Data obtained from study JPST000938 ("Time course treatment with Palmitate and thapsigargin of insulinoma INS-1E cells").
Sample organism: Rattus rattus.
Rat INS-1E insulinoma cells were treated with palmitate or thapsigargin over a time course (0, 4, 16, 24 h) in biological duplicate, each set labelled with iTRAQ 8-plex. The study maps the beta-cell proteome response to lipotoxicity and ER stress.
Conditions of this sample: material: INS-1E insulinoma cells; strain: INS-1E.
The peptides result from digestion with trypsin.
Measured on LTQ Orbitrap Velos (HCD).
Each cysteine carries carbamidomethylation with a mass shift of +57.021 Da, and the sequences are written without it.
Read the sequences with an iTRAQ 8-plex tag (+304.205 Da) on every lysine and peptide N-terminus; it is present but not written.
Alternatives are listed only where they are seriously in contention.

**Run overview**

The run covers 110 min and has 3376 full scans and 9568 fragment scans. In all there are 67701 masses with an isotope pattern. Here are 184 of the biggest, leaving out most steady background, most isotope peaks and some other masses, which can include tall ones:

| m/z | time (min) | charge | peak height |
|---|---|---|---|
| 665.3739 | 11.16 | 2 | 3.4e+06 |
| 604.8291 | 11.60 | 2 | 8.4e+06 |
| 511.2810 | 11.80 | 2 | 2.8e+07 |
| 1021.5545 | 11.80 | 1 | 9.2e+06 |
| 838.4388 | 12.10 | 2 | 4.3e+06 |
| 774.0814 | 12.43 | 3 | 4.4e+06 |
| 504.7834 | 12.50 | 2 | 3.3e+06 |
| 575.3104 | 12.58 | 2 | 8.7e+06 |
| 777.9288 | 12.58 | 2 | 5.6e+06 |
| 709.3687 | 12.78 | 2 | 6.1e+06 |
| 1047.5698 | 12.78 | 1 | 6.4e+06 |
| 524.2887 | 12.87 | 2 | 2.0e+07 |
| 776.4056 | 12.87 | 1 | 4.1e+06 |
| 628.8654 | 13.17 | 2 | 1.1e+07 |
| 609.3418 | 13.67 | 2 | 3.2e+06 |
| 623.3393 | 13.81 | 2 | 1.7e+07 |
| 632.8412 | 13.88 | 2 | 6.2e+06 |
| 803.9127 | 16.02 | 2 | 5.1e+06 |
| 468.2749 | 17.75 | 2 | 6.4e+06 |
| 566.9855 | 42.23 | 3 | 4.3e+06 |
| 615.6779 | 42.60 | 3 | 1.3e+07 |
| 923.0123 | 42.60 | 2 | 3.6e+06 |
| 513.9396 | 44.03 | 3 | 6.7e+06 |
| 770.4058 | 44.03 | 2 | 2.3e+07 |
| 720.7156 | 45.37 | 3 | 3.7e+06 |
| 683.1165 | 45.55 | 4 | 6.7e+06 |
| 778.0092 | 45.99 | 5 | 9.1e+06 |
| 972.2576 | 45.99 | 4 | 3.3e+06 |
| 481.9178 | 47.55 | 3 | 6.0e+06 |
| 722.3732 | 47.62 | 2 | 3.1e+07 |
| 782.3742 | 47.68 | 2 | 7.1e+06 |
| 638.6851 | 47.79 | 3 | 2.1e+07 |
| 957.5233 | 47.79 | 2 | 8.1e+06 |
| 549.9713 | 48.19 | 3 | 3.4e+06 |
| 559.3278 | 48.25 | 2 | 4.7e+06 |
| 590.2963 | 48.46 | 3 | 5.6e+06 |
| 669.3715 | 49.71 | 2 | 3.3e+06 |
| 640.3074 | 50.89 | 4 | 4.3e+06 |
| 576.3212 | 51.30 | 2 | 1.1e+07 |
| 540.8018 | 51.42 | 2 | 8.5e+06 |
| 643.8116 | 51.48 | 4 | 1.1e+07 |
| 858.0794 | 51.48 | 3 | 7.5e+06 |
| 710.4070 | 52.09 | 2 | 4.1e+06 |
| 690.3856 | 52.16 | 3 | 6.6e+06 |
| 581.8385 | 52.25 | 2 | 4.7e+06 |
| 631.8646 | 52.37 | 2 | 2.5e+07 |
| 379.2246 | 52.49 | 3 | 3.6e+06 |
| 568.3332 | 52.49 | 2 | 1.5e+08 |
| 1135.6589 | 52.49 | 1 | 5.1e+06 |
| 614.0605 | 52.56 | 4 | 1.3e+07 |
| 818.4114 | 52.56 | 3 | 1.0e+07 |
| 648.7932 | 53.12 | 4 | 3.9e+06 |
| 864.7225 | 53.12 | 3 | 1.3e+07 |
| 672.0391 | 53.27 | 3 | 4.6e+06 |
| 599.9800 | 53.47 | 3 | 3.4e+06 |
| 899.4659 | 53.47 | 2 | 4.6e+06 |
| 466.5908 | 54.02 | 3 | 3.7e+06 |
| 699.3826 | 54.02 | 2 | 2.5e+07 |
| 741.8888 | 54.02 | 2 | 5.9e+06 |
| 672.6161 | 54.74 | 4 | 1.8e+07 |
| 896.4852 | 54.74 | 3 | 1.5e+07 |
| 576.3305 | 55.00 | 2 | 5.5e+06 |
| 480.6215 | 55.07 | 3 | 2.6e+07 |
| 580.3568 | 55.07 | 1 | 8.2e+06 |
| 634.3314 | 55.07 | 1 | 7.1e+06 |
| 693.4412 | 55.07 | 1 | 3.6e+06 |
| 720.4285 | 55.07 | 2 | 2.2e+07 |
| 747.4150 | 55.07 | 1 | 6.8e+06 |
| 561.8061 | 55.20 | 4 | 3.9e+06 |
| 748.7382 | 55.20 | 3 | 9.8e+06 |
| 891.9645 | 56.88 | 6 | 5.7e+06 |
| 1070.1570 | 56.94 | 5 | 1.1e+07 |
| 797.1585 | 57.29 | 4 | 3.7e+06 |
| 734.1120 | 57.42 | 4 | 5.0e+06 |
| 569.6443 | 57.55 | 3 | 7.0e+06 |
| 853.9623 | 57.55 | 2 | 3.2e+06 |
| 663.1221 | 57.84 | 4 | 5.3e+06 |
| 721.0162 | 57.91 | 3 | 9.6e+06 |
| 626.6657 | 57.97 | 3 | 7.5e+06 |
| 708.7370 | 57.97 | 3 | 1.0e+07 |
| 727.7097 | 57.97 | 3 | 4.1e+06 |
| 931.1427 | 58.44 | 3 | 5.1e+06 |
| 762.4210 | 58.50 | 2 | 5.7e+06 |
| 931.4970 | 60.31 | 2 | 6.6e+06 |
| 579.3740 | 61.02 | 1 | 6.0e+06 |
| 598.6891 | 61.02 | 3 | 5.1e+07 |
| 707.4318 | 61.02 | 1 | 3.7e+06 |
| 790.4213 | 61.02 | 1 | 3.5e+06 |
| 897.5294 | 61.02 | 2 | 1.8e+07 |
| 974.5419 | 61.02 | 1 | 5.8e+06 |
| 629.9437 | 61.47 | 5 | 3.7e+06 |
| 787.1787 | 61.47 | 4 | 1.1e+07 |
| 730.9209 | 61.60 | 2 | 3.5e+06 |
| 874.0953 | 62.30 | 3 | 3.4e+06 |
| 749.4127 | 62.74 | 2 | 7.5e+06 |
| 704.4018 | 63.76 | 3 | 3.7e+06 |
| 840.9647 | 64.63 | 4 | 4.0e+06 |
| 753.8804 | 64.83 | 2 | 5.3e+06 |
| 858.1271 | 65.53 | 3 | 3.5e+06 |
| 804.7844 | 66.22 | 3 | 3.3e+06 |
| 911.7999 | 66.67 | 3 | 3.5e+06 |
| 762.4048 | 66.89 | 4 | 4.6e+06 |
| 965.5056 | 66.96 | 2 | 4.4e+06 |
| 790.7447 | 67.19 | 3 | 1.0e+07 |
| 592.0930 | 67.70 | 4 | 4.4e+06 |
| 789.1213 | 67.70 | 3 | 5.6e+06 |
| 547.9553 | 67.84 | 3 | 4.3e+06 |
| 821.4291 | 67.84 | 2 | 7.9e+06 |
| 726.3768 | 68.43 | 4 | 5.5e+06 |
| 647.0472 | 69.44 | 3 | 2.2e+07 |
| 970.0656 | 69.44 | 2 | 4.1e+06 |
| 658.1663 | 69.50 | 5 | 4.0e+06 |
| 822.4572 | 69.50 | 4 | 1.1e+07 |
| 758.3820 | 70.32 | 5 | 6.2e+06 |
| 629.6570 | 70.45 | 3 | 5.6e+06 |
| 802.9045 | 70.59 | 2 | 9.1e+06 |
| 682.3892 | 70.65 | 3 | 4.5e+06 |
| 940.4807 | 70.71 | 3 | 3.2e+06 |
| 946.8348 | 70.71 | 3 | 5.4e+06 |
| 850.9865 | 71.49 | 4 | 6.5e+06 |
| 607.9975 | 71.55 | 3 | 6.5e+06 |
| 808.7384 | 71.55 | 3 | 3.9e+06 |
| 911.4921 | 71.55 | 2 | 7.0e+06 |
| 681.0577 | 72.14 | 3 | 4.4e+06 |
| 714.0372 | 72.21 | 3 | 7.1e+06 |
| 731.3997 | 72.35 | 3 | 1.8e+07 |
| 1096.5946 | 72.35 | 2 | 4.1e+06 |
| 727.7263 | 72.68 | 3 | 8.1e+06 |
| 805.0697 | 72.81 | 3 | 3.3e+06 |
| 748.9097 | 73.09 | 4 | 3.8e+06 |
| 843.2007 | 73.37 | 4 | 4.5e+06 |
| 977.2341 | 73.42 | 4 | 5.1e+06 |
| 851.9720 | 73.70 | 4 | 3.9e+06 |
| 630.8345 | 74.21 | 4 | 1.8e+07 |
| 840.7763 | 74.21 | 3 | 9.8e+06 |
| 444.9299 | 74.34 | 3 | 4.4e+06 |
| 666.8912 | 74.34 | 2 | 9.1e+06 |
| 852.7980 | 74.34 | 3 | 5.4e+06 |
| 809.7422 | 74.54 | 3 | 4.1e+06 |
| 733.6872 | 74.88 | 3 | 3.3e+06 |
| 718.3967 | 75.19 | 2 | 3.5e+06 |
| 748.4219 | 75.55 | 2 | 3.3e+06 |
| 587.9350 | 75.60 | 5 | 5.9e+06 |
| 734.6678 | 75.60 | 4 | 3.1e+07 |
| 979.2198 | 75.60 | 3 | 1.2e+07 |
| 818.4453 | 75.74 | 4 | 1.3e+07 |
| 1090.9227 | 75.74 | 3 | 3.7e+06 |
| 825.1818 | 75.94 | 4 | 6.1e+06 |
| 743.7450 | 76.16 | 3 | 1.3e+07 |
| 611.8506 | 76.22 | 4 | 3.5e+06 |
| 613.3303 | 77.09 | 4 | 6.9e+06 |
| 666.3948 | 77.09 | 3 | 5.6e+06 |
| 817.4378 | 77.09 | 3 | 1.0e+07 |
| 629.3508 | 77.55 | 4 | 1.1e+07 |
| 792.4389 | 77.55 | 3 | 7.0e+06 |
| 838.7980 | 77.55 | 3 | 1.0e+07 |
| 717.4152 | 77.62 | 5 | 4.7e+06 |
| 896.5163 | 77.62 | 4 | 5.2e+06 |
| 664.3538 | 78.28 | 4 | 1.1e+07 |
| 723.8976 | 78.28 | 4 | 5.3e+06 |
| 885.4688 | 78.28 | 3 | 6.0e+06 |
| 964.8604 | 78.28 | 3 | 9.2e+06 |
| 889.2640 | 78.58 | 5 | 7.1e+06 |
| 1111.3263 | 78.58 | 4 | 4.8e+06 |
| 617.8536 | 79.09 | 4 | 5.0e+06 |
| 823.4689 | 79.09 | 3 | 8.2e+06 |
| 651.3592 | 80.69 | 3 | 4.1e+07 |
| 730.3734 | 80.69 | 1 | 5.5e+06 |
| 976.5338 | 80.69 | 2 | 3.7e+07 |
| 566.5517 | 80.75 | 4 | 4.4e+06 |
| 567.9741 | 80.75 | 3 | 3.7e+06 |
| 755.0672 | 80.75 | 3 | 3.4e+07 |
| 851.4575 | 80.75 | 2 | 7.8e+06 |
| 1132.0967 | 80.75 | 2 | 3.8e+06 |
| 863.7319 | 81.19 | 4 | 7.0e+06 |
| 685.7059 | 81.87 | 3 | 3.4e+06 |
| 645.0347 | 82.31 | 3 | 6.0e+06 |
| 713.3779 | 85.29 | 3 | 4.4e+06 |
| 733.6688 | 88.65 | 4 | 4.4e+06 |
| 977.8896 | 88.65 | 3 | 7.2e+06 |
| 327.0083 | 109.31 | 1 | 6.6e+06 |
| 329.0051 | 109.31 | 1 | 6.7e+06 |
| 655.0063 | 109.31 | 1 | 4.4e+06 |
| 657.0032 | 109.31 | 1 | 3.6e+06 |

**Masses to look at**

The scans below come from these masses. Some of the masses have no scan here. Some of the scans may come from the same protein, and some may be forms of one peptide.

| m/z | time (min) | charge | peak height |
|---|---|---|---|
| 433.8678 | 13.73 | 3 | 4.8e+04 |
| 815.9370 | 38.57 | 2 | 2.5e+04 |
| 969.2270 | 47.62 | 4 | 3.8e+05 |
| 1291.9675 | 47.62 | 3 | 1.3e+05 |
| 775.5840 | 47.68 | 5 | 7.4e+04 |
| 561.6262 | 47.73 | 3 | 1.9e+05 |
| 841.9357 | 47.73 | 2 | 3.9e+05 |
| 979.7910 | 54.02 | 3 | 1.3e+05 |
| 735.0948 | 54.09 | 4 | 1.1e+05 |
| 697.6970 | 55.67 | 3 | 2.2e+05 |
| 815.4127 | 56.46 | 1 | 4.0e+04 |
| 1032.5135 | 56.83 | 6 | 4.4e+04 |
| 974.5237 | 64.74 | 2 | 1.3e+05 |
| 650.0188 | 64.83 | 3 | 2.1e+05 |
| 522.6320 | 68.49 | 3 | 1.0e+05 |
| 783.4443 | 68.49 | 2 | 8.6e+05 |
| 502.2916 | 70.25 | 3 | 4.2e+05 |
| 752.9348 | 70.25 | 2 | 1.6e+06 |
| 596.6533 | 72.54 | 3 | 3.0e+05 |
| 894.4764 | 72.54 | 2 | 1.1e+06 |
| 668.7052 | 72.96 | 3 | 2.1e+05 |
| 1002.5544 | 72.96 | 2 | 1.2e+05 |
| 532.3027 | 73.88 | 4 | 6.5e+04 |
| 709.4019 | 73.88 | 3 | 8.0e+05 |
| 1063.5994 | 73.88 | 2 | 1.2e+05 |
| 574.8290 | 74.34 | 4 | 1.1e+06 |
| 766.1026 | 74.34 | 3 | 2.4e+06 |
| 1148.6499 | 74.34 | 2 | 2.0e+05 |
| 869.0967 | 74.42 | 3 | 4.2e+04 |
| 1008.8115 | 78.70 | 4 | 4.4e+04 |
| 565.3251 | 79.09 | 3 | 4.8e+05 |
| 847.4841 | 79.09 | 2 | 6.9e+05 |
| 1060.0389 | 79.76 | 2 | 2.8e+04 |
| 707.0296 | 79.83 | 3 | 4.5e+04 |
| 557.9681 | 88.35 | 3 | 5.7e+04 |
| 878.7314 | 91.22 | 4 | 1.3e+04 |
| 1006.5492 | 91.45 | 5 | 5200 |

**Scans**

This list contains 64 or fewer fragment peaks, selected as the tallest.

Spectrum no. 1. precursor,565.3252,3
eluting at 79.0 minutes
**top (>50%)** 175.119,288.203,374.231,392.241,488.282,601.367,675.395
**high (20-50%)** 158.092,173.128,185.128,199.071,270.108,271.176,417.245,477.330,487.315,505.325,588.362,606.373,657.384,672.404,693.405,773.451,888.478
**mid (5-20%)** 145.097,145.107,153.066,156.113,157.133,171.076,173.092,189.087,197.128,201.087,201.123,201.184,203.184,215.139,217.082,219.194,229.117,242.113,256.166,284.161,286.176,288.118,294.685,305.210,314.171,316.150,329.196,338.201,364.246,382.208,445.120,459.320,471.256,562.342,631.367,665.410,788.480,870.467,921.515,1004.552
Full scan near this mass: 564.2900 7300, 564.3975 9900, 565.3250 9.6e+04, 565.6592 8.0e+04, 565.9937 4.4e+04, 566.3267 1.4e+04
Ion assignments: y1 at 175.119 | y2 at 288.203 | y3 at 417.245 | y4 at 488.282 | y5 at 601.367 | y6 at 672.404 | y7 at 773.451 | y8 at 888.478 | b1 at 392.241 | b2 at 505.325 | b3 at 606.373 | b4 at 693.405 | b6 at 921.515 | y1-NH3 at 158.092 | y2-NH3 at 271.176 | y4-NH3 at 471.256 | y8-H2O at 870.467 | b2-H2O at 487.315 | b3-H2O at 588.362 | b4-H2O at 675.395 | b5-H2O at 788.480 | b7-H2O at 1004.552 | a1 at 364.246 | a2 at 477.330 | a4 at 665.410 | int TA-CO at 145.097 | int AL-CO at 157.133 | int TS-H2O at 171.076 | int TA at 173.092 | int SL-CO at 173.128 | int AL at 185.128 | int TS at 189.087 | int LT-H2O at 197.128 | int DT-H2O at 199.071 | int AE at 201.087 | int SL at 201.123 | int LT at 215.139 | int DT at 217.082 | int LD at 229.117 | int ALA at 256.166 | int DTA-H2O at 270.108 | int TAL at 286.176 | int DTA at 288.118 | int LAE at 314.171 | int SLD at 316.150 | whole tag at 305.210
Call: SLTSLDTALAELR [secure, 99%]

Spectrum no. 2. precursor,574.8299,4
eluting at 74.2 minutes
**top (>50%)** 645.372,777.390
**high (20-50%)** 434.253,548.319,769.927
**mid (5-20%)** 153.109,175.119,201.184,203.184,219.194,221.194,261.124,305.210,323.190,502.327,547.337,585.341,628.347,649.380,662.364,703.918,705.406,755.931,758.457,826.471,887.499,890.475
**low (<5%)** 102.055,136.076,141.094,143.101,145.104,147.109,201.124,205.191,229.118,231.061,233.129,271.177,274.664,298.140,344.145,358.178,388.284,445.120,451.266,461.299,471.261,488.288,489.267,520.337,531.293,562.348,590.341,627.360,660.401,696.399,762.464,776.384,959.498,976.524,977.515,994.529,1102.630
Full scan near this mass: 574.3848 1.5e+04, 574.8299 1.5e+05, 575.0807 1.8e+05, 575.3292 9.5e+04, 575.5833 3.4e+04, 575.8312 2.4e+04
Ion assignments: y1 at 175.119 | y3 at 451.266 | y4 at 548.319 | y4^2 at 274.664 | y5 at 645.372 | y5^2 at 323.190 | y6 at 758.457 | y7 at 887.499 | y8^2 at 660.401 | y9^2 at 703.918 | b1 at 434.253 | b2 at 547.337 | b3 at 662.364 | b4 at 777.390 | b5 at 890.475 | b6 at 977.515 | b7^2 at 705.406 | b8^2 at 769.927 | b9^2 at 826.471 | y2-NH3 at 271.177 | y4-NH3 at 531.293 | y5-NH3 at 628.347 | b6-H2O at 959.498 | b7-H2O^2 at 696.399 | int LS at 201.124 | int LD at 229.118 | int DD at 231.061 | int PY-CO at 233.129 | int PY at 261.124 | int LDD at 344.145 | int PPY at 358.178 | int LPPY at 471.261 | int SK-H2O at 502.327 | int SK at 520.337 | int KE at 562.348 | int SKE at 649.380 | int LSKE at 762.464 | immonium E at 102.055 | immonium Y at 136.076 | whole tag at 305.210
Call: ELDDLSKELPPYLR [secure, 99%]

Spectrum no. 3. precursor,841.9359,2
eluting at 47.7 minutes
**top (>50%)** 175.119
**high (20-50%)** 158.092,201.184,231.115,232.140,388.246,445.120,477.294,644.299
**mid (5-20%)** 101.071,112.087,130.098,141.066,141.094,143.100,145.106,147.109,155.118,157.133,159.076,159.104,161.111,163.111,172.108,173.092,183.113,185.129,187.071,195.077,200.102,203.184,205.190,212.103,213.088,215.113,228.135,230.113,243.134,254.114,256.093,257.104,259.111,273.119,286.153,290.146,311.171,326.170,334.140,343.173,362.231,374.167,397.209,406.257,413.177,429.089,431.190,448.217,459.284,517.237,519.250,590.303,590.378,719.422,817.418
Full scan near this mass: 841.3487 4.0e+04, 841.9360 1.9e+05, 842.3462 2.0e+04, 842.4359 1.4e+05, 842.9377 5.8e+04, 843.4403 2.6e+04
Ion assignments: y1 at 175.119 | y2 at 290.146 | y4 at 448.217 | y5 at 519.250 | y6 at 590.303 | y8 at 817.418 | b1 at 406.257 | b2 at 477.294 | b3 at 590.378 | b4 at 719.422 | y1-NH3 at 158.092 | y2-NH3 at 273.119 | y3-NH3 at 374.167 | y4-NH3 at 431.190 | b2-H2O at 459.284 | int AAG at 200.102 | int AGT-H2O at 212.103 | int AGT at 230.113 | immonium Q at 101.071 | immonium R-NH3 at 112.087
Call: TALEM(+15.99)VQAAGTDR [secure, 99%]

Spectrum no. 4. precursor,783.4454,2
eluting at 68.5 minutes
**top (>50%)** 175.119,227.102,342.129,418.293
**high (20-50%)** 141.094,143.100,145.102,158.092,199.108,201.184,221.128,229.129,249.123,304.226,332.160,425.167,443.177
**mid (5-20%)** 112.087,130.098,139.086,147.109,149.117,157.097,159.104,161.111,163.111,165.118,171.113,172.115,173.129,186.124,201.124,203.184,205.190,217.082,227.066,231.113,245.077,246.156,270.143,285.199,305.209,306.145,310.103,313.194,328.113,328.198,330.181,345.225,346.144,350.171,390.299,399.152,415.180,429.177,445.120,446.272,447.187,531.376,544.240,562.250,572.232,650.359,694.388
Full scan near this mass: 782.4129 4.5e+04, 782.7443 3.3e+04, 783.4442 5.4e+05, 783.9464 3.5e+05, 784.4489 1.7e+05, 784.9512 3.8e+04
Ion assignments: y1 at 175.119 | y2 at 246.156 | y3 at 345.225 | y4 at 446.272 | y6 at 694.388 | b1 at 418.293 | b2 at 531.376 | y1-NH3 at 158.092 | y2-NH3 at 229.129 | y3-NH3 at 328.198 | a1 at 390.299 | int TFT-H2O at 332.160 | int PED at 342.129 | int TFT at 350.171 | int PEDT at 443.177 | immonium R-NH3 at 112.087 | whole tag at 305.209
Call: LLPEDTFTVAR [secure, 99%]

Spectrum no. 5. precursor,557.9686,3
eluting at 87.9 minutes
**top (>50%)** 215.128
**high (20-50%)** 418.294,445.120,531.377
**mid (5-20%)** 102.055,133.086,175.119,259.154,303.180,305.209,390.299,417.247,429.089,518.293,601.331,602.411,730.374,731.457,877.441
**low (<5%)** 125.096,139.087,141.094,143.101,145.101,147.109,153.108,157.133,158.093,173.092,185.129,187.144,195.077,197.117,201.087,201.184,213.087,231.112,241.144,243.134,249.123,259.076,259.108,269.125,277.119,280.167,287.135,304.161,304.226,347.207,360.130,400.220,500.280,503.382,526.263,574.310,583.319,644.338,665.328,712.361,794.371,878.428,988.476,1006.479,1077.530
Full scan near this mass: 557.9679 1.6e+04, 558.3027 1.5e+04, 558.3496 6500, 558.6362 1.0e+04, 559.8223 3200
Ion assignments: y1 at 175.119 | y2 at 304.161 | y3 at 417.247 | y4 at 518.293 | y5 at 665.328 | y6 at 794.371 | b1 at 418.294 | b2 at 531.377 | b3 at 602.411 | b4 at 731.457 | y1-NH3 at 158.093 | y2-NH3 at 287.135 | y3-NH3 at 400.220 | y4-H2O at 500.280 | y5-CH4SO at 601.331 | y6-CH4SO at 730.374 | y7-CH4SO at 877.441 | y8-CH4SO at 1006.479 | y9-CH4SO at 1077.530 | a1 at 390.299 | a2 at 503.382 | immonium E at 102.055 | whole tag at 305.209
Call: ILAEFEM(+15.99)TLER [secure, 99%]

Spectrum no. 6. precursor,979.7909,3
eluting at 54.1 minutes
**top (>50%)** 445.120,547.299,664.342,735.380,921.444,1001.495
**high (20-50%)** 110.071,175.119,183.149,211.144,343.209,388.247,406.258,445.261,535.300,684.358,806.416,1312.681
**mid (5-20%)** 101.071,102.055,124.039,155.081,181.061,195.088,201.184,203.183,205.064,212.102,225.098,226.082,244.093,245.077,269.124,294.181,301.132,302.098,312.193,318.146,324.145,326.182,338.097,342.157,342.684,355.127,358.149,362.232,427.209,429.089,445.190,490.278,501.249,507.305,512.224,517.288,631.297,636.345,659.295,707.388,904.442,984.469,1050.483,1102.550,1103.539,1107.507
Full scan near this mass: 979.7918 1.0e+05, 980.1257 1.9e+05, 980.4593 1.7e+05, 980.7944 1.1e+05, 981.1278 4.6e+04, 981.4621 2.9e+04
Ion assignments: y1 at 175.119 | y3 at 343.209 | y4 at 490.278 | y5 at 547.299 | y6 at 684.358 | y6^2 at 342.684 | y8 at 904.442 | y9 at 1001.495 | y9^2 at 501.249 | y10 at 1102.550 | y12 at 1312.681 | b1 at 406.258 | b2 at 535.300 | b3 at 664.342 | b4 at 735.380 | b5 at 806.416 | b6 at 921.444 | b7 at 1050.483 | b8 at 1107.507 | y3-NH3 at 326.182 | y9-NH3 at 984.469 | b2-H2O at 517.288 | a2 at 507.305 | a3 at 636.345 | a4 at 707.388 | int PG at 155.081 | int PL-CO at 183.149 | int HG at 195.088 | int GM(+15.99) at 205.064 | int PL at 211.144 | int NE-H2O at 226.082 | int NE at 244.093 | int DE at 245.077 | int PLT-H2O at 294.181 | int YH at 301.132 | int DEG at 302.098 | int PLT at 312.193 | int PGY at 318.146 | int HGF at 342.157 | int GYH at 358.149 | int PGYHG at 512.224 | int PGYHGF at 659.295 | immonium Q at 101.071 | immonium E at 102.055 | immonium H at 110.071 | y10 13C at 1103.539
Call: TEEAADEGM(+15.99)QNEPLTPGYHGFPAR [secure, 99%]

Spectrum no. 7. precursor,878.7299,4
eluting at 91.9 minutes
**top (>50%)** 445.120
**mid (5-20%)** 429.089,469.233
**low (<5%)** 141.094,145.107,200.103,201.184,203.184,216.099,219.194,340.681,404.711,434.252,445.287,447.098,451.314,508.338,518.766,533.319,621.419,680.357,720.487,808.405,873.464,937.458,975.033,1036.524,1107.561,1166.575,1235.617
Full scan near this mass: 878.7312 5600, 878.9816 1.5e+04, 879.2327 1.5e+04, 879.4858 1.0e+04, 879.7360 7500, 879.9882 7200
Ion assignments: y1 at 451.314 | y2 at 508.338 | y3 at 621.419 | y4 at 720.487 | b1 at 434.252 | b2 at 533.319 | b3 at 680.357 | b4 at 808.405 | b5 at 937.458 | b6 at 1036.524 | b7 at 1107.561 | b8 at 1235.617 | b5-CH4SO at 873.464
Call: EVM(+15.99)QEVAQLSQFDEELYKVIGK [secure, 99%]

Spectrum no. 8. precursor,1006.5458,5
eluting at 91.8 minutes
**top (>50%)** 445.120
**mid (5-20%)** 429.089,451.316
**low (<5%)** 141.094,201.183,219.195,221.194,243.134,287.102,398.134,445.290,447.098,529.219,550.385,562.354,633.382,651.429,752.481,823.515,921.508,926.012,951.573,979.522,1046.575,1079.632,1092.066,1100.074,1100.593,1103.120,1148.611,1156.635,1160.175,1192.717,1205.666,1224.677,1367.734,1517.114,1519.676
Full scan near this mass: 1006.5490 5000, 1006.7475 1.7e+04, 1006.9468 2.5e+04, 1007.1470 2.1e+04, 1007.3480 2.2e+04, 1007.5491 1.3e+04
Ion assignments: no assignments
Call: not identified

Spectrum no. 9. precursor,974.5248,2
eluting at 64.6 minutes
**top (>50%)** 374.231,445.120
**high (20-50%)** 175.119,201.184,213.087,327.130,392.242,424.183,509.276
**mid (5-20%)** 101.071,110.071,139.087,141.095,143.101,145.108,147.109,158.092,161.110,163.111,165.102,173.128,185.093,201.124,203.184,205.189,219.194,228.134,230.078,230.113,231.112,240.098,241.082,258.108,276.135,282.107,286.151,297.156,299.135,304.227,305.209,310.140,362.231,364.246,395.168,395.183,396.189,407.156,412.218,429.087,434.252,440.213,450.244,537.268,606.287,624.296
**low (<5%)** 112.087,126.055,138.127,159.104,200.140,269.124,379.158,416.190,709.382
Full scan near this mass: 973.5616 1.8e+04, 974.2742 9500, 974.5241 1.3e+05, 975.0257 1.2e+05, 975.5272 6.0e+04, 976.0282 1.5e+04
Ion assignments: y1 at 175.119 | y3 at 450.244 | b1 at 392.242 | y1-NH3 at 158.092 | y2-NH3 at 286.151 | a1 at 364.246 | immonium Q at 101.071 | immonium R-NH3 at 112.087 | whole tag at 305.209
Call: SIPPDNLSIQEFQR [uncertain, 60%]

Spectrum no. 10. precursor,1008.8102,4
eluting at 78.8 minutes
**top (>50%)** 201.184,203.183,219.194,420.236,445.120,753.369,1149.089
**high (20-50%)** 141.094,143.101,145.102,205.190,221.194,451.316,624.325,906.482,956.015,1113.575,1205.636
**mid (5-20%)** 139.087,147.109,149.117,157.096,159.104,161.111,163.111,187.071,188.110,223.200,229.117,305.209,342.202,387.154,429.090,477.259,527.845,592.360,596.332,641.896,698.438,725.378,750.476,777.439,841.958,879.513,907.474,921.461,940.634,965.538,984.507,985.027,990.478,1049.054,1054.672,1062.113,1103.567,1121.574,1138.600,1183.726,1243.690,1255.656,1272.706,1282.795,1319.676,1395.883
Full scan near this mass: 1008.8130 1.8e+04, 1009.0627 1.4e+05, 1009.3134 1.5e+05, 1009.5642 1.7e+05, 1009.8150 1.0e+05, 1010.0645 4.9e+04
Ion assignments: y1 at 451.316 | y3 at 940.634 | y4 at 1054.672 | y4^2 at 527.845 | y5 at 1183.726 | y5^2 at 592.360 | y6 at 1282.795 | y6^2 at 641.896 | y7 at 1395.883 | y7^2 at 698.438 | y14^2 at 1062.113 | b7-NH3 at 990.478 | b8-NH3 at 1103.567 | whole tag at 305.209
Call: NGFEPASLKEEVGEEAIVELVENGKK [probable, 90%]

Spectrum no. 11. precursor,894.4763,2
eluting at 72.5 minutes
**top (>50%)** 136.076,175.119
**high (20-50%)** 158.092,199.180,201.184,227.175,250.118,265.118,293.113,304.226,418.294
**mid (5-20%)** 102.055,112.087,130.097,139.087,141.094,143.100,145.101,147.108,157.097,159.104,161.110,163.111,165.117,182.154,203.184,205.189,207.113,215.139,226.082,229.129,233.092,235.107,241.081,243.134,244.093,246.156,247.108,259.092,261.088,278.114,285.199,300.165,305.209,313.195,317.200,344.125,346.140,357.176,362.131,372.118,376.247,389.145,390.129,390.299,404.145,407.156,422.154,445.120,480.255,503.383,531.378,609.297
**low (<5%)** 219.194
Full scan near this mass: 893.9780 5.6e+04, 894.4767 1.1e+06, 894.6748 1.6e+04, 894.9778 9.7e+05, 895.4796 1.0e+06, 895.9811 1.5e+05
Ion assignments: y1 at 175.119 | y2 at 246.156 | y4 at 480.255 | y5 at 609.297 | b1 at 418.294 | b2 at 531.378 | y1-NH3 at 158.092 | y2-NH3 at 229.129 | y3-NH3 at 300.165 | a1 at 390.299 | a2 at 503.383 | int LEN at 357.176 | int ENY-H2O at 389.145 | int YEE-H2O at 404.145 | int ENY at 407.156 | int YEE at 422.154 | immonium E at 102.055 | immonium R-NH3 at 112.087 | immonium Y at 136.076 | whole tag at 305.209
Call: LLLENYEEYAAR [secure, 99%]

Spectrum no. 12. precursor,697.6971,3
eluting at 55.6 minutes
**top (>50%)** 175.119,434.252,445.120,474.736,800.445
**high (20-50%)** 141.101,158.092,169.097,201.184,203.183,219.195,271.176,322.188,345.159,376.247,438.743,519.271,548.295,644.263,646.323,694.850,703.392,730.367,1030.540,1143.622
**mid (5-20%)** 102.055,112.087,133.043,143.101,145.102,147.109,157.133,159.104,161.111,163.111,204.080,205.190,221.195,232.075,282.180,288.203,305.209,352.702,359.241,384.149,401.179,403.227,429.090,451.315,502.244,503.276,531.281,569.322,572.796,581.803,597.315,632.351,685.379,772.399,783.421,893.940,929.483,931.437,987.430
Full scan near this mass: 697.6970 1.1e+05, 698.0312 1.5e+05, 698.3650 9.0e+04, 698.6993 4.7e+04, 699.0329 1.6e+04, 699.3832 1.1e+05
Ion assignments: y1 at 175.119 | y2 at 288.203 | y3 at 359.241 | y4 at 519.271 | y5 at 632.351 | y6 at 703.392 | y7 at 800.445 | y8 at 929.483 | y9 at 1030.540 | y10 at 1143.622 | y13^2 at 772.399 | b1 at 376.247 | b3 at 548.295 | b4^2 at 352.702 | b6^2 at 474.736 | b7^2 at 531.281 | b8^2 at 581.803 | b9^2 at 646.323 | b10^2 at 694.850 | b11^2 at 730.367 | y1-NH3 at 158.092 | y2-NH3 at 271.176 | y4-NH3 at 502.244 | y7-NH3 at 783.421 | b6-NH3 at 931.437 | b8-H2O^2 at 572.796 | b14-NH3^2 at 893.940 | int PA-CO at 141.101 | int PA at 169.097 | int CA-CO at 204.080 | int CA at 232.075 | int PAI at 282.180 | int AIC at 345.159 | int DRE at 401.179 | immonium E at 102.055 | immonium R-NH3 at 112.087 | immonium C(cam) at 133.043 | whole tag at 305.209
Call: AGDREDITEPAICALR [secure, 99%]

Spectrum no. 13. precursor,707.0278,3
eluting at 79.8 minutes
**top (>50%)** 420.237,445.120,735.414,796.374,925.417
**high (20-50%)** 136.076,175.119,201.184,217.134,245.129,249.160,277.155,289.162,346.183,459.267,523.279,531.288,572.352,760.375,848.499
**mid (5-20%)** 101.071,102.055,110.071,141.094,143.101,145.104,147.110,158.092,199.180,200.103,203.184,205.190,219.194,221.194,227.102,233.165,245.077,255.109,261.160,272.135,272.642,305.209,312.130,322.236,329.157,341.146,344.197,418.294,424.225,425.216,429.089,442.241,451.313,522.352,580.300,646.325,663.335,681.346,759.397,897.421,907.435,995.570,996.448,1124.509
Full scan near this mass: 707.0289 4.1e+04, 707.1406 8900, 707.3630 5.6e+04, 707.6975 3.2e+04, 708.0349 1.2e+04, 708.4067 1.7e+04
Ion assignments: y1 at 175.119 | y2 at 289.162 | y3 at 346.183 | y4 at 459.267 | y5 at 572.352 | y6 at 735.414 | y7 at 848.499 | y8 at 995.570 | b1 at 523.279 | b2 at 580.300 | b3 at 681.346 | b4 at 796.374 | b5 at 925.417 | b6 at 996.448 | b7 at 1124.509 | y1-NH3 at 158.092 | y2-NH3 at 272.135 | y3-NH3 at 329.157 | y4-NH3 at 442.241 | b3-H2O at 663.335 | a5 at 897.421 | int AQ at 200.103 | int FI-CO at 233.165 | int DE at 245.077 | int IY-CO at 249.160 | int FI at 261.160 | int IY at 277.155 | int FIY at 424.225 | immonium Q at 101.071 | immonium E at 102.055 | immonium Y at 136.076 | whole tag at 305.209
Call: W(+31.99)GTDEAQFIYILGNR [probable, 90%]

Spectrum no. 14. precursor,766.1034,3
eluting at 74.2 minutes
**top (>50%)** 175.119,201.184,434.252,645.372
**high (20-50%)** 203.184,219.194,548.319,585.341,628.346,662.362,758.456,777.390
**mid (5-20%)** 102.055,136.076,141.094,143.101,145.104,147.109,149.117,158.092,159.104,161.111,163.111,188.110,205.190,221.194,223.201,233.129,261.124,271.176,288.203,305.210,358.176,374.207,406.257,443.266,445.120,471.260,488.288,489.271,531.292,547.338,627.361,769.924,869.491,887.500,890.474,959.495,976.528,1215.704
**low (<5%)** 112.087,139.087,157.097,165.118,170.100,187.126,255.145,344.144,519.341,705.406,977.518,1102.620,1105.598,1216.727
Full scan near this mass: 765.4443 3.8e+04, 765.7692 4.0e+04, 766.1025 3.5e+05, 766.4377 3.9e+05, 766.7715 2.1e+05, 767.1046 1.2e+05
The same neutral mass as scan 2, in a different charge state and at about the same time. Shared peaks include scan 2's b6, b7^2, b8^2, y1, y4, y5, y6 and y7.
Ion assignments: y1 at 175.119 | y2 at 288.203 | y4 at 548.319 | y5 at 645.372 | y6 at 758.456 | y7 at 887.500 | b1 at 434.252 | b2 at 547.338 | b3 at 662.362 | b4 at 777.390 | b5 at 890.474 | b6 at 977.518 | b7^2 at 705.406 | b8^2 at 769.924 | y1-NH3 at 158.092 | y2-NH3 at 271.176 | y4-NH3 at 531.292 | y5-NH3 at 628.346 | y7-H2O at 869.491 | b6-H2O at 959.495 | a1 at 406.257 | a2 at 519.341 | int PY-CO at 233.129 | int PY at 261.124 | int LDD at 344.144 | int PPY at 358.176 | int PYL at 374.207 | int LPPY at 471.260 | immonium E at 102.055 | immonium R-NH3 at 112.087 | immonium Y at 136.076 | whole tag at 305.210
Call: ELDDLSKELPPYLR [secure, 99%]

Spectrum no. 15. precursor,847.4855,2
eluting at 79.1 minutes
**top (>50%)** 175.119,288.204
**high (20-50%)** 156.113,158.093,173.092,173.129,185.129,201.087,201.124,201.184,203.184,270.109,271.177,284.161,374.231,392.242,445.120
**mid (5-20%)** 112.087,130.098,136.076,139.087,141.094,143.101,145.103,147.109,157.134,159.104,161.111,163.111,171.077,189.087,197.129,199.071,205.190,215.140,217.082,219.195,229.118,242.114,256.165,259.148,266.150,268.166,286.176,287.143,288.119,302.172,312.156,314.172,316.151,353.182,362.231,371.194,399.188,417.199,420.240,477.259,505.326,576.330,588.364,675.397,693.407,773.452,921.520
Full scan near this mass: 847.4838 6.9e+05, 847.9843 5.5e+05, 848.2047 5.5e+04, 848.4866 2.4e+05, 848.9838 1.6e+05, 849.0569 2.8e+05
The same neutral mass as scan 1, in a different charge state and at about the same time. Recurring here: that scan's b1, b2, b4, b6, y1, y2 and y7.
Ion assignments: y1 at 175.119 | y2 at 288.204 | y7 at 773.452 | b1 at 392.242 | b2 at 505.326 | b4 at 693.407 | b6 at 921.520 | y1-NH3 at 158.093 | y2-NH3 at 271.177 | b3-H2O at 588.364 | b4-H2O at 675.397 | int ALA at 256.165 | int TAL-H2O at 268.166 | int DTA-H2O at 270.109 | int LTS-H2O at 284.161 | int TAL at 286.176 | int DTA at 288.119 | int LTS at 302.172 | int LAE at 314.172 | int SLD at 316.151 | int TSLD at 417.199 | immonium R-NH3 at 112.087
Call: SLTSLDTALAELR [secure, 99%]

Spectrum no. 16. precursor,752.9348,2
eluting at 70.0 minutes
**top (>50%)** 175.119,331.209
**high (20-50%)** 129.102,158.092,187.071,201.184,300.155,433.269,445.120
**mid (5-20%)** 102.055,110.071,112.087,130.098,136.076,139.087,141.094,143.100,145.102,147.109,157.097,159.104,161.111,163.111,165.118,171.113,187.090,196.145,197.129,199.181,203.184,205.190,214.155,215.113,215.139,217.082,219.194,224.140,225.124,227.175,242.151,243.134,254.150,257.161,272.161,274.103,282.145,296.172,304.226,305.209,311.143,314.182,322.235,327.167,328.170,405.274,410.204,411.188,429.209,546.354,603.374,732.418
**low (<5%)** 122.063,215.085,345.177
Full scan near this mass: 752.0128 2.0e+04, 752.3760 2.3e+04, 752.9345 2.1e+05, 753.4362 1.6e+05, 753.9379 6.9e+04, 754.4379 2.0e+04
Ion assignments: y1 at 175.119 | y3 at 331.209 | b1 at 433.269 | b2 at 546.354 | b3 at 603.374 | b4 at 732.418 | y1-NH3 at 158.092 | y2-NH3 at 257.161 | y3-NH3 at 314.182 | y4-NH3 at 429.209 | a1 at 405.274 | int TDG at 274.103 | int LGE-H2O at 282.145 | int LGE at 300.155 | immonium E at 102.055 | immonium R-NH3 at 112.087 | whole tag at 305.209
Call: QLGELLTDGVR [secure, 99%]

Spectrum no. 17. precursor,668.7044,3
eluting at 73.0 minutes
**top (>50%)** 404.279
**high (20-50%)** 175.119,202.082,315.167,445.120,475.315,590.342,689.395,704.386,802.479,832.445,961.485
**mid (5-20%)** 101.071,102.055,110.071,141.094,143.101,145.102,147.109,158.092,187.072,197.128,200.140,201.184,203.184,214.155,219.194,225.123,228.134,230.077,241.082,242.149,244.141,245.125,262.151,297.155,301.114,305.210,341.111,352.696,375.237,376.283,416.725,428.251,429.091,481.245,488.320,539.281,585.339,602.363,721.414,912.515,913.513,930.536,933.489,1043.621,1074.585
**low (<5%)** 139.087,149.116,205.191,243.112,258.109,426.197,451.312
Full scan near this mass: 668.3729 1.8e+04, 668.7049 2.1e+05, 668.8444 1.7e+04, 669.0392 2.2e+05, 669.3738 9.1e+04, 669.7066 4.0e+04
Ion assignments: y1 at 175.119 | y2 at 262.151 | y3 at 375.237 | y4 at 488.320 | y5 at 602.363 | y6 at 689.395 | y7 at 802.479 | y8 at 930.536 | y9 at 1043.621 | b1 at 404.279 | b2 at 475.315 | b3 at 590.342 | b4 at 704.386 | b5 at 832.445 | b6 at 961.485 | b7 at 1074.585 | y1-NH3 at 158.092 | y2-H2O at 244.141 | y2-NH3 at 245.125 | y5-NH3 at 585.339 | y8-H2O at 912.515 | y8-NH3 at 913.513 | a1 at 376.283 | a6 at 933.489 | int AD at 187.072 | int NL-CO at 200.140 | int SN at 202.082 | int LQ-CO at 214.155 | int NL at 228.134 | int DN at 230.077 | int LQ at 242.149 | int NQ at 243.112 | int QE at 258.109 | int LSN-H2O at 297.155 | int ADN at 301.114 | int LSN at 315.167 | int LSNL at 428.251 | immonium Q at 101.071 | immonium E at 102.055 | whole tag at 305.210
Call: VADNQELQLSNLLSR [secure, 99%]

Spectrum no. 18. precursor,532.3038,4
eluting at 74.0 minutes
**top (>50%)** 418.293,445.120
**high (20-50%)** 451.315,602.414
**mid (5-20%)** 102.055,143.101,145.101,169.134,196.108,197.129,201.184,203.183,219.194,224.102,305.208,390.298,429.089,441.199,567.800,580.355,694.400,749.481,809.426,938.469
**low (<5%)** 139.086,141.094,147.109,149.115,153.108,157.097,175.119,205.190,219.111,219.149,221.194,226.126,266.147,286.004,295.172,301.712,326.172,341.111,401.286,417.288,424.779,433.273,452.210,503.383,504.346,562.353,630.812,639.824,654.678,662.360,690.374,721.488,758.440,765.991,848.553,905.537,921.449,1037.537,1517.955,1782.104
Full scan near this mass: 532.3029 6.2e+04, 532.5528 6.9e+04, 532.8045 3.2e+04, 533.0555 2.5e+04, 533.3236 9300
Ion assignments: y1 at 451.315 | y2 at 580.355 | y3 at 694.400 | y4 at 809.426 | y5 at 938.469 | y6 at 1037.537 | y7^2 at 567.800 | y9^2 at 639.824 | b1 at 418.293 | b3 at 602.414 | b4 at 749.481 | b5 at 848.553 | y2-H2O at 562.353 | y5-NH3 at 921.449 | y9-H2O^2 at 630.812 | a1 at 390.298 | a2 at 503.383 | a4 at 721.488 | int PVE at 326.172 | int PVED at 441.199 | immonium E at 102.055 | whole tag at 305.208
Call: IIAFVGSPVEDNEK [secure, 99%]

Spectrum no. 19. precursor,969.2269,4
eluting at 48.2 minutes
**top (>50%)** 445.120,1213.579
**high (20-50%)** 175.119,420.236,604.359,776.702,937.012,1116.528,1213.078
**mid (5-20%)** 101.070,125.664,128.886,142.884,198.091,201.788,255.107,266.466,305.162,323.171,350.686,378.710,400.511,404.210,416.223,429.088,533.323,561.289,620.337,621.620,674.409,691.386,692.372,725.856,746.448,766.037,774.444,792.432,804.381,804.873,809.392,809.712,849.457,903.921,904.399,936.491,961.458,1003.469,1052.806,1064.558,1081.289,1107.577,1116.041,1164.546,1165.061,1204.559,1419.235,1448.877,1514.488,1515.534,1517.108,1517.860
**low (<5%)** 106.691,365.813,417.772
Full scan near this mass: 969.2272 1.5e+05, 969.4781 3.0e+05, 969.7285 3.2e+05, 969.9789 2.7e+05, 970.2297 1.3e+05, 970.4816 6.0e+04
Ion assignments: y1 at 175.119 | y4^2 at 305.162 | y16^2 at 804.381 | y18^2 at 903.921 | y20^2 at 1003.469 | y22^2 at 1116.041 | y23^2 at 1164.546 | y23^3 at 776.702 | y24^2 at 1213.078 | b1 at 420.236 | b2 at 533.323 | b3 at 604.359 | b4 at 691.386 | b5 at 792.432 | b6 at 849.457 | b7 at 936.491 | b8 at 1064.558 | y24-NH3^2 at 1204.559 | int PPQ at 323.171 | immonium Q at 101.070 | y22^2 13C at 1116.528 | y23^2 13C at 1165.061 | y24^2 13C at 1213.579
Call: DLASTGSQGSQLPPPQAQAQPSGTGGSVSGPDRYDR [probable, 90%]

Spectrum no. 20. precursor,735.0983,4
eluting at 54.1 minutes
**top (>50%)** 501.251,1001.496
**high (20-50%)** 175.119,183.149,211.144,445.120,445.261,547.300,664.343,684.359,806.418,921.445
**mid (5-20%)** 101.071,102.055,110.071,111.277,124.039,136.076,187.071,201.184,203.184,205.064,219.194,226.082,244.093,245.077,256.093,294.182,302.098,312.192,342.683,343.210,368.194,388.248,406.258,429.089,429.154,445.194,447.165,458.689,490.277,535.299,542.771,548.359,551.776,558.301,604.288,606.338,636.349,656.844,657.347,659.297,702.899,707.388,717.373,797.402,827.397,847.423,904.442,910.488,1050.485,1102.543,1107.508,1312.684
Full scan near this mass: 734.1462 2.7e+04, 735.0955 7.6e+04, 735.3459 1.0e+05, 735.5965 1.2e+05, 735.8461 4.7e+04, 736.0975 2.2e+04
Same neutral mass as scan 6, in a different charge state and at about the same time. Shared peaks include that scan's y5, y6, y6^2, y8, y9, y9^2, y10 and y12.
Ion assignments: y1 at 175.119 | y3 at 343.210 | y4 at 490.277 | y5 at 547.300 | y6 at 684.359 | y6^2 at 342.683 | y7 at 847.423 | y8 at 904.442 | y9 at 1001.496 | y9^2 at 501.251 | y10 at 1102.543 | y10^2 at 551.776 | y12 at 1312.684 | y12^2 at 656.844 | b1 at 406.258 | b2 at 535.299 | b3 at 664.343 | b5 at 806.418 | b6 at 921.445 | b7 at 1050.485 | b8 at 1107.508 | y10-H2O^2 at 542.771 | b4-H2O at 717.373 | a3 at 636.349 | int PL-CO at 183.149 | int AD at 187.071 | int GM(+15.99) at 205.064 | int PL at 211.144 | int NE-H2O at 226.082 | int NE at 244.093 | int DE at 245.077 | int PLT-H2O at 294.182 | int DEG at 302.098 | int PLT at 312.192 | int GM(+15.99)QN at 447.165 | int PGYHGF at 659.297 | immonium Q at 101.071 | immonium E at 102.055 | immonium H at 110.071 | immonium Y at 136.076 | y12^2 13C at 657.347
Call: TEEAADEGM(+15.99)QNEPLTPGYHGFPAR [secure, 99%]

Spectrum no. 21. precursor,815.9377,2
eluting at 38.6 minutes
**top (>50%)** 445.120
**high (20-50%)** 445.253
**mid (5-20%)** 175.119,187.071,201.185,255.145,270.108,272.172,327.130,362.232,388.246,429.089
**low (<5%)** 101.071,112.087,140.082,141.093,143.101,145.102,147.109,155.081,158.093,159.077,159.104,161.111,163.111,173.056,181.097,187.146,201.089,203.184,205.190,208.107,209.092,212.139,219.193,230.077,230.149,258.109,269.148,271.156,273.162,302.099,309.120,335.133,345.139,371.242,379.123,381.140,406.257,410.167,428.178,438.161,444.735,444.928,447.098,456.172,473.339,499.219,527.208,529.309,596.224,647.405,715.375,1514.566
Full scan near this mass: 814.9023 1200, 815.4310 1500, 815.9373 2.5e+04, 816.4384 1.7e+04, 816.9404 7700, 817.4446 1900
Ion assignments: y1 at 175.119 | y2 at 272.172 | y3 at 371.242 | y5 at 529.309 | y7 at 715.375 | b1 at 406.257 | b3 at 647.405 | y1-NH3 at 158.093 | y2-NH3 at 255.145 | immonium Q at 101.071 | immonium R-NH3 at 112.087
Call: TLQPGDGEASVPR [secure, 99%]

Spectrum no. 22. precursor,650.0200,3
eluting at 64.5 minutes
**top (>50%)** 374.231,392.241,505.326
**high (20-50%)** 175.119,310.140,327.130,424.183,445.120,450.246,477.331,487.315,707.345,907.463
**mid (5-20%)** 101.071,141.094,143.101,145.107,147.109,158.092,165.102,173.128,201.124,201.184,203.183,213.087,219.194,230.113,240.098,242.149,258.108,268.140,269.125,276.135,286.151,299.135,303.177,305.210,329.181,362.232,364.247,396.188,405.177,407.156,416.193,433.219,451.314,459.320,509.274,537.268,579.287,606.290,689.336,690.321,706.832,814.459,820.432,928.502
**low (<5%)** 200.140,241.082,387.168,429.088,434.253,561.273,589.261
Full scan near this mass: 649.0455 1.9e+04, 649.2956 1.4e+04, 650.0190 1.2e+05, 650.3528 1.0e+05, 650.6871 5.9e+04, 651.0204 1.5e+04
Ion assignments: y1 at 175.119 | y2 at 303.177 | y3 at 450.246 | y4 at 579.287 | y5 at 707.345 | y6 at 820.432 | y7 at 907.463 | b1 at 392.241 | b2 at 505.326 | b5 at 814.459 | b6 at 928.502 | y1-NH3 at 158.092 | y2-NH3 at 286.151 | y3-NH3 at 433.219 | y4-H2O at 561.273 | y5-H2O at 689.336 | y5-NH3 at 690.321 | b2-H2O at 487.315 | a1 at 364.247 | a2 at 477.331 | int LS-CO at 173.128 | int LS at 201.124 | int PD at 213.087 | int QE-CO at 230.113 | int QE-H2O at 240.098 | int IQ at 242.149 | int QE at 258.108 | int FQ at 276.135 | int PPD at 310.140 | int PDN at 327.130 | int SIQ at 329.181 | int QEF-H2O at 387.168 | int QEF at 405.177 | int PPDN at 424.183 | int PPDNL at 537.268 | immonium Q at 101.071 | whole tag at 305.210
Call: SIPPDNLSIQEFQR [secure, 99%]

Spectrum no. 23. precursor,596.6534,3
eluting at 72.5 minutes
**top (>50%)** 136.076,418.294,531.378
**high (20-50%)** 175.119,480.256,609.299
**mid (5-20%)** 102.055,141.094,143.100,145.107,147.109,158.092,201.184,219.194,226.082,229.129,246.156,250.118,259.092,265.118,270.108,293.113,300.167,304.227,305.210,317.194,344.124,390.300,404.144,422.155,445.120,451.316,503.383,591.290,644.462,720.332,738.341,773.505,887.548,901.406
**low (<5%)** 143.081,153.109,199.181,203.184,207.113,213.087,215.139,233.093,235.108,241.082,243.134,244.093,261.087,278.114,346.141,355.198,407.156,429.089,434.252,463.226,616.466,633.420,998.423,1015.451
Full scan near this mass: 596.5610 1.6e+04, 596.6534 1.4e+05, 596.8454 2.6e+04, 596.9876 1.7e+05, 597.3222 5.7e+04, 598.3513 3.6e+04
Same neutral mass as scan 11, in a different charge state and at about the same time. Shared peaks include scan 11's b1, b2, y1, y2, y4 and y5.
Ion assignments: y1 at 175.119 | y2 at 246.156 | y3 at 317.194 | y4 at 480.256 | y5 at 609.299 | y6 at 738.341 | y7 at 901.406 | y8 at 1015.451 | b1 at 418.294 | b2 at 531.378 | b3 at 644.462 | b4 at 773.505 | b5 at 887.548 | y1-NH3 at 158.092 | y2-NH3 at 229.129 | y3-NH3 at 300.167 | y4-NH3 at 463.226 | y5-H2O at 591.290 | y6-H2O at 720.332 | y8-NH3 at 998.423 | a1 at 390.300 | a2 at 503.383 | a3 at 616.466 | int AA at 143.081 | int YA-CO at 207.113 | int LE-CO at 215.139 | int EN-H2O at 226.082 | int YA at 235.108 | int EE-H2O at 241.082 | int LE at 243.134 | int EN at 244.093 | int NY-CO at 250.118 | int EE at 259.092 | int YE-CO at 265.118 | int NY at 278.114 | int YE at 293.113 | int YEE-H2O at 404.144 | int ENY at 407.156 | int YEE at 422.155 | immonium E at 102.055 | immonium Y at 136.076 | whole tag at 305.210
Call: LLLENYEEYAAR [secure, 99%]

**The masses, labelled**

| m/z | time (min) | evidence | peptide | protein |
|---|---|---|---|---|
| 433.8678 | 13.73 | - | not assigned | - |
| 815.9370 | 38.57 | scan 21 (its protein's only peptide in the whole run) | TLQPGDGEASVPR | Megf8 (rests on one peptide) |
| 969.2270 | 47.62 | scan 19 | DLASTGSQGSQLPPPQAQAQPSGTGGSVSGPDRYDR | Irf2bp1 |
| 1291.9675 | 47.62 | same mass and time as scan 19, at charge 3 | DLASTGSQGSQLPPPQAQAQPSGTGGSVSGPDRYDR | Irf2bp1 |
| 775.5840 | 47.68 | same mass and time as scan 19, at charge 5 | DLASTGSQGSQLPPPQAQAQPSGTGGSVSGPDRYDR | Irf2bp1 |
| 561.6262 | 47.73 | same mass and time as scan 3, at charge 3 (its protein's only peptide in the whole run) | TALEM(+15.99)VQAAGTDR | Polr1d (rests on one peptide) |
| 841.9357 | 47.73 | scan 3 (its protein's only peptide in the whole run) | TALEM(+15.99)VQAAGTDR | Polr1d (rests on one peptide) |
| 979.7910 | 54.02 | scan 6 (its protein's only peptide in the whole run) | TEEAADEGM(+15.99)QNEPLTPGYHGFPAR | Rbfox2 (rests on one peptide) |
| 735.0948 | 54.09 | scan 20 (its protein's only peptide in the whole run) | TEEAADEGM(+15.99)QNEPLTPGYHGFPAR | Rbfox2 (rests on one peptide) |
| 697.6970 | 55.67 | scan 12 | AGDREDITEPAICALR | Ctnnb1 |
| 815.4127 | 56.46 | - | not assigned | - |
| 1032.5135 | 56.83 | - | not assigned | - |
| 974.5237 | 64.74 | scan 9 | SIPPDNLSIQEFQR (uncertain) | Mon2, if the peptide is right |
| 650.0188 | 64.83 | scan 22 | SIPPDNLSIQEFQR | Mon2 |
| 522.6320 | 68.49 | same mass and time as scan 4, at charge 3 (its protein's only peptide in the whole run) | LLPEDTFTVAR | Txndc11 (rests on one peptide) |
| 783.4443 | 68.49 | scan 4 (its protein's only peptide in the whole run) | LLPEDTFTVAR | Txndc11 (rests on one peptide) |
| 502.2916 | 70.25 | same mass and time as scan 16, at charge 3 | QLGELLTDGVR | Irf2bp1 |
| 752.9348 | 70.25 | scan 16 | QLGELLTDGVR | Irf2bp1 |
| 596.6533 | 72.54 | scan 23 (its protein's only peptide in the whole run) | LLLENYEEYAAR | Ube2s (rests on one peptide) |
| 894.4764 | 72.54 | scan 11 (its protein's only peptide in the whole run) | LLLENYEEYAAR | Ube2s (rests on one peptide) |
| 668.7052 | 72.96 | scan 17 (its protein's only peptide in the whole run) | VADNQELQLSNLLSR | Smg6 (rests on one peptide) |
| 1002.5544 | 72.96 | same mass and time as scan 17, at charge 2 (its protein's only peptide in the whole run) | VADNQELQLSNLLSR | Smg6 (rests on one peptide) |
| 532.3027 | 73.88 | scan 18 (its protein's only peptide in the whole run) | IIAFVGSPVEDNEK | Psmd4 (rests on one peptide) |
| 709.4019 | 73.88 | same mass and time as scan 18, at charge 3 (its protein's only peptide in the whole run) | IIAFVGSPVEDNEK | Psmd4 (rests on one peptide) |
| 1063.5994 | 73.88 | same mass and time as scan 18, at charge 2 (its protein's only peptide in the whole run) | IIAFVGSPVEDNEK | Psmd4 (rests on one peptide) |
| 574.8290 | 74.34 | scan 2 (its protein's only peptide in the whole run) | ELDDLSKELPPYLR | Ube2l6 (rests on one peptide) |
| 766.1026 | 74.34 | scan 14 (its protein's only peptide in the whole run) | ELDDLSKELPPYLR | Ube2l6 (rests on one peptide) |
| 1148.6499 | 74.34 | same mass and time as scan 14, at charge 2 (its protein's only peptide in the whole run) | ELDDLSKELPPYLR | Ube2l6 (rests on one peptide) |
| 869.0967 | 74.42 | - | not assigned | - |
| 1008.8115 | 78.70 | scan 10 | NGFEPASLKEEVGEEAIVELVENGKK | Myh9 |
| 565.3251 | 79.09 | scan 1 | SLTSLDTALAELR | Sh3bp1 |
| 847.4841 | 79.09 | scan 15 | SLTSLDTALAELR | Sh3bp1 |
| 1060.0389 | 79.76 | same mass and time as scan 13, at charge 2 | W(+31.99)GTDEAQFIYILGNR | Anxa6 |
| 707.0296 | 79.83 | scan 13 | W(+31.99)GTDEAQFIYILGNR | Anxa6 |
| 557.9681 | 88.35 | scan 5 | ILAEFEM(+15.99)TLER | Sh3bp1 |
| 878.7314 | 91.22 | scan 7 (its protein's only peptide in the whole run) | EVM(+15.99)QEVAQLSQFDEELYKVIGK | Sars1 (rests on one peptide) |
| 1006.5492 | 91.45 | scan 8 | not assigned | - |

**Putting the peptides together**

- Scans 1, 5 and 15: 2 peptides of SH3 domain-binding protein 1 (Sh3bp1, D3ZFJ3, Rattus norvegicus). These scans cover residues 111-121 and 241-253 of its 689 residues.
- Scans 16 and 19: 2 peptides of Interferon regulatory factor 2 binding protein 1 (Irf2bp1, D4AAZ8, Rattus norvegicus). These scans cover residues 79-114 and 329-339 of its 584 residues.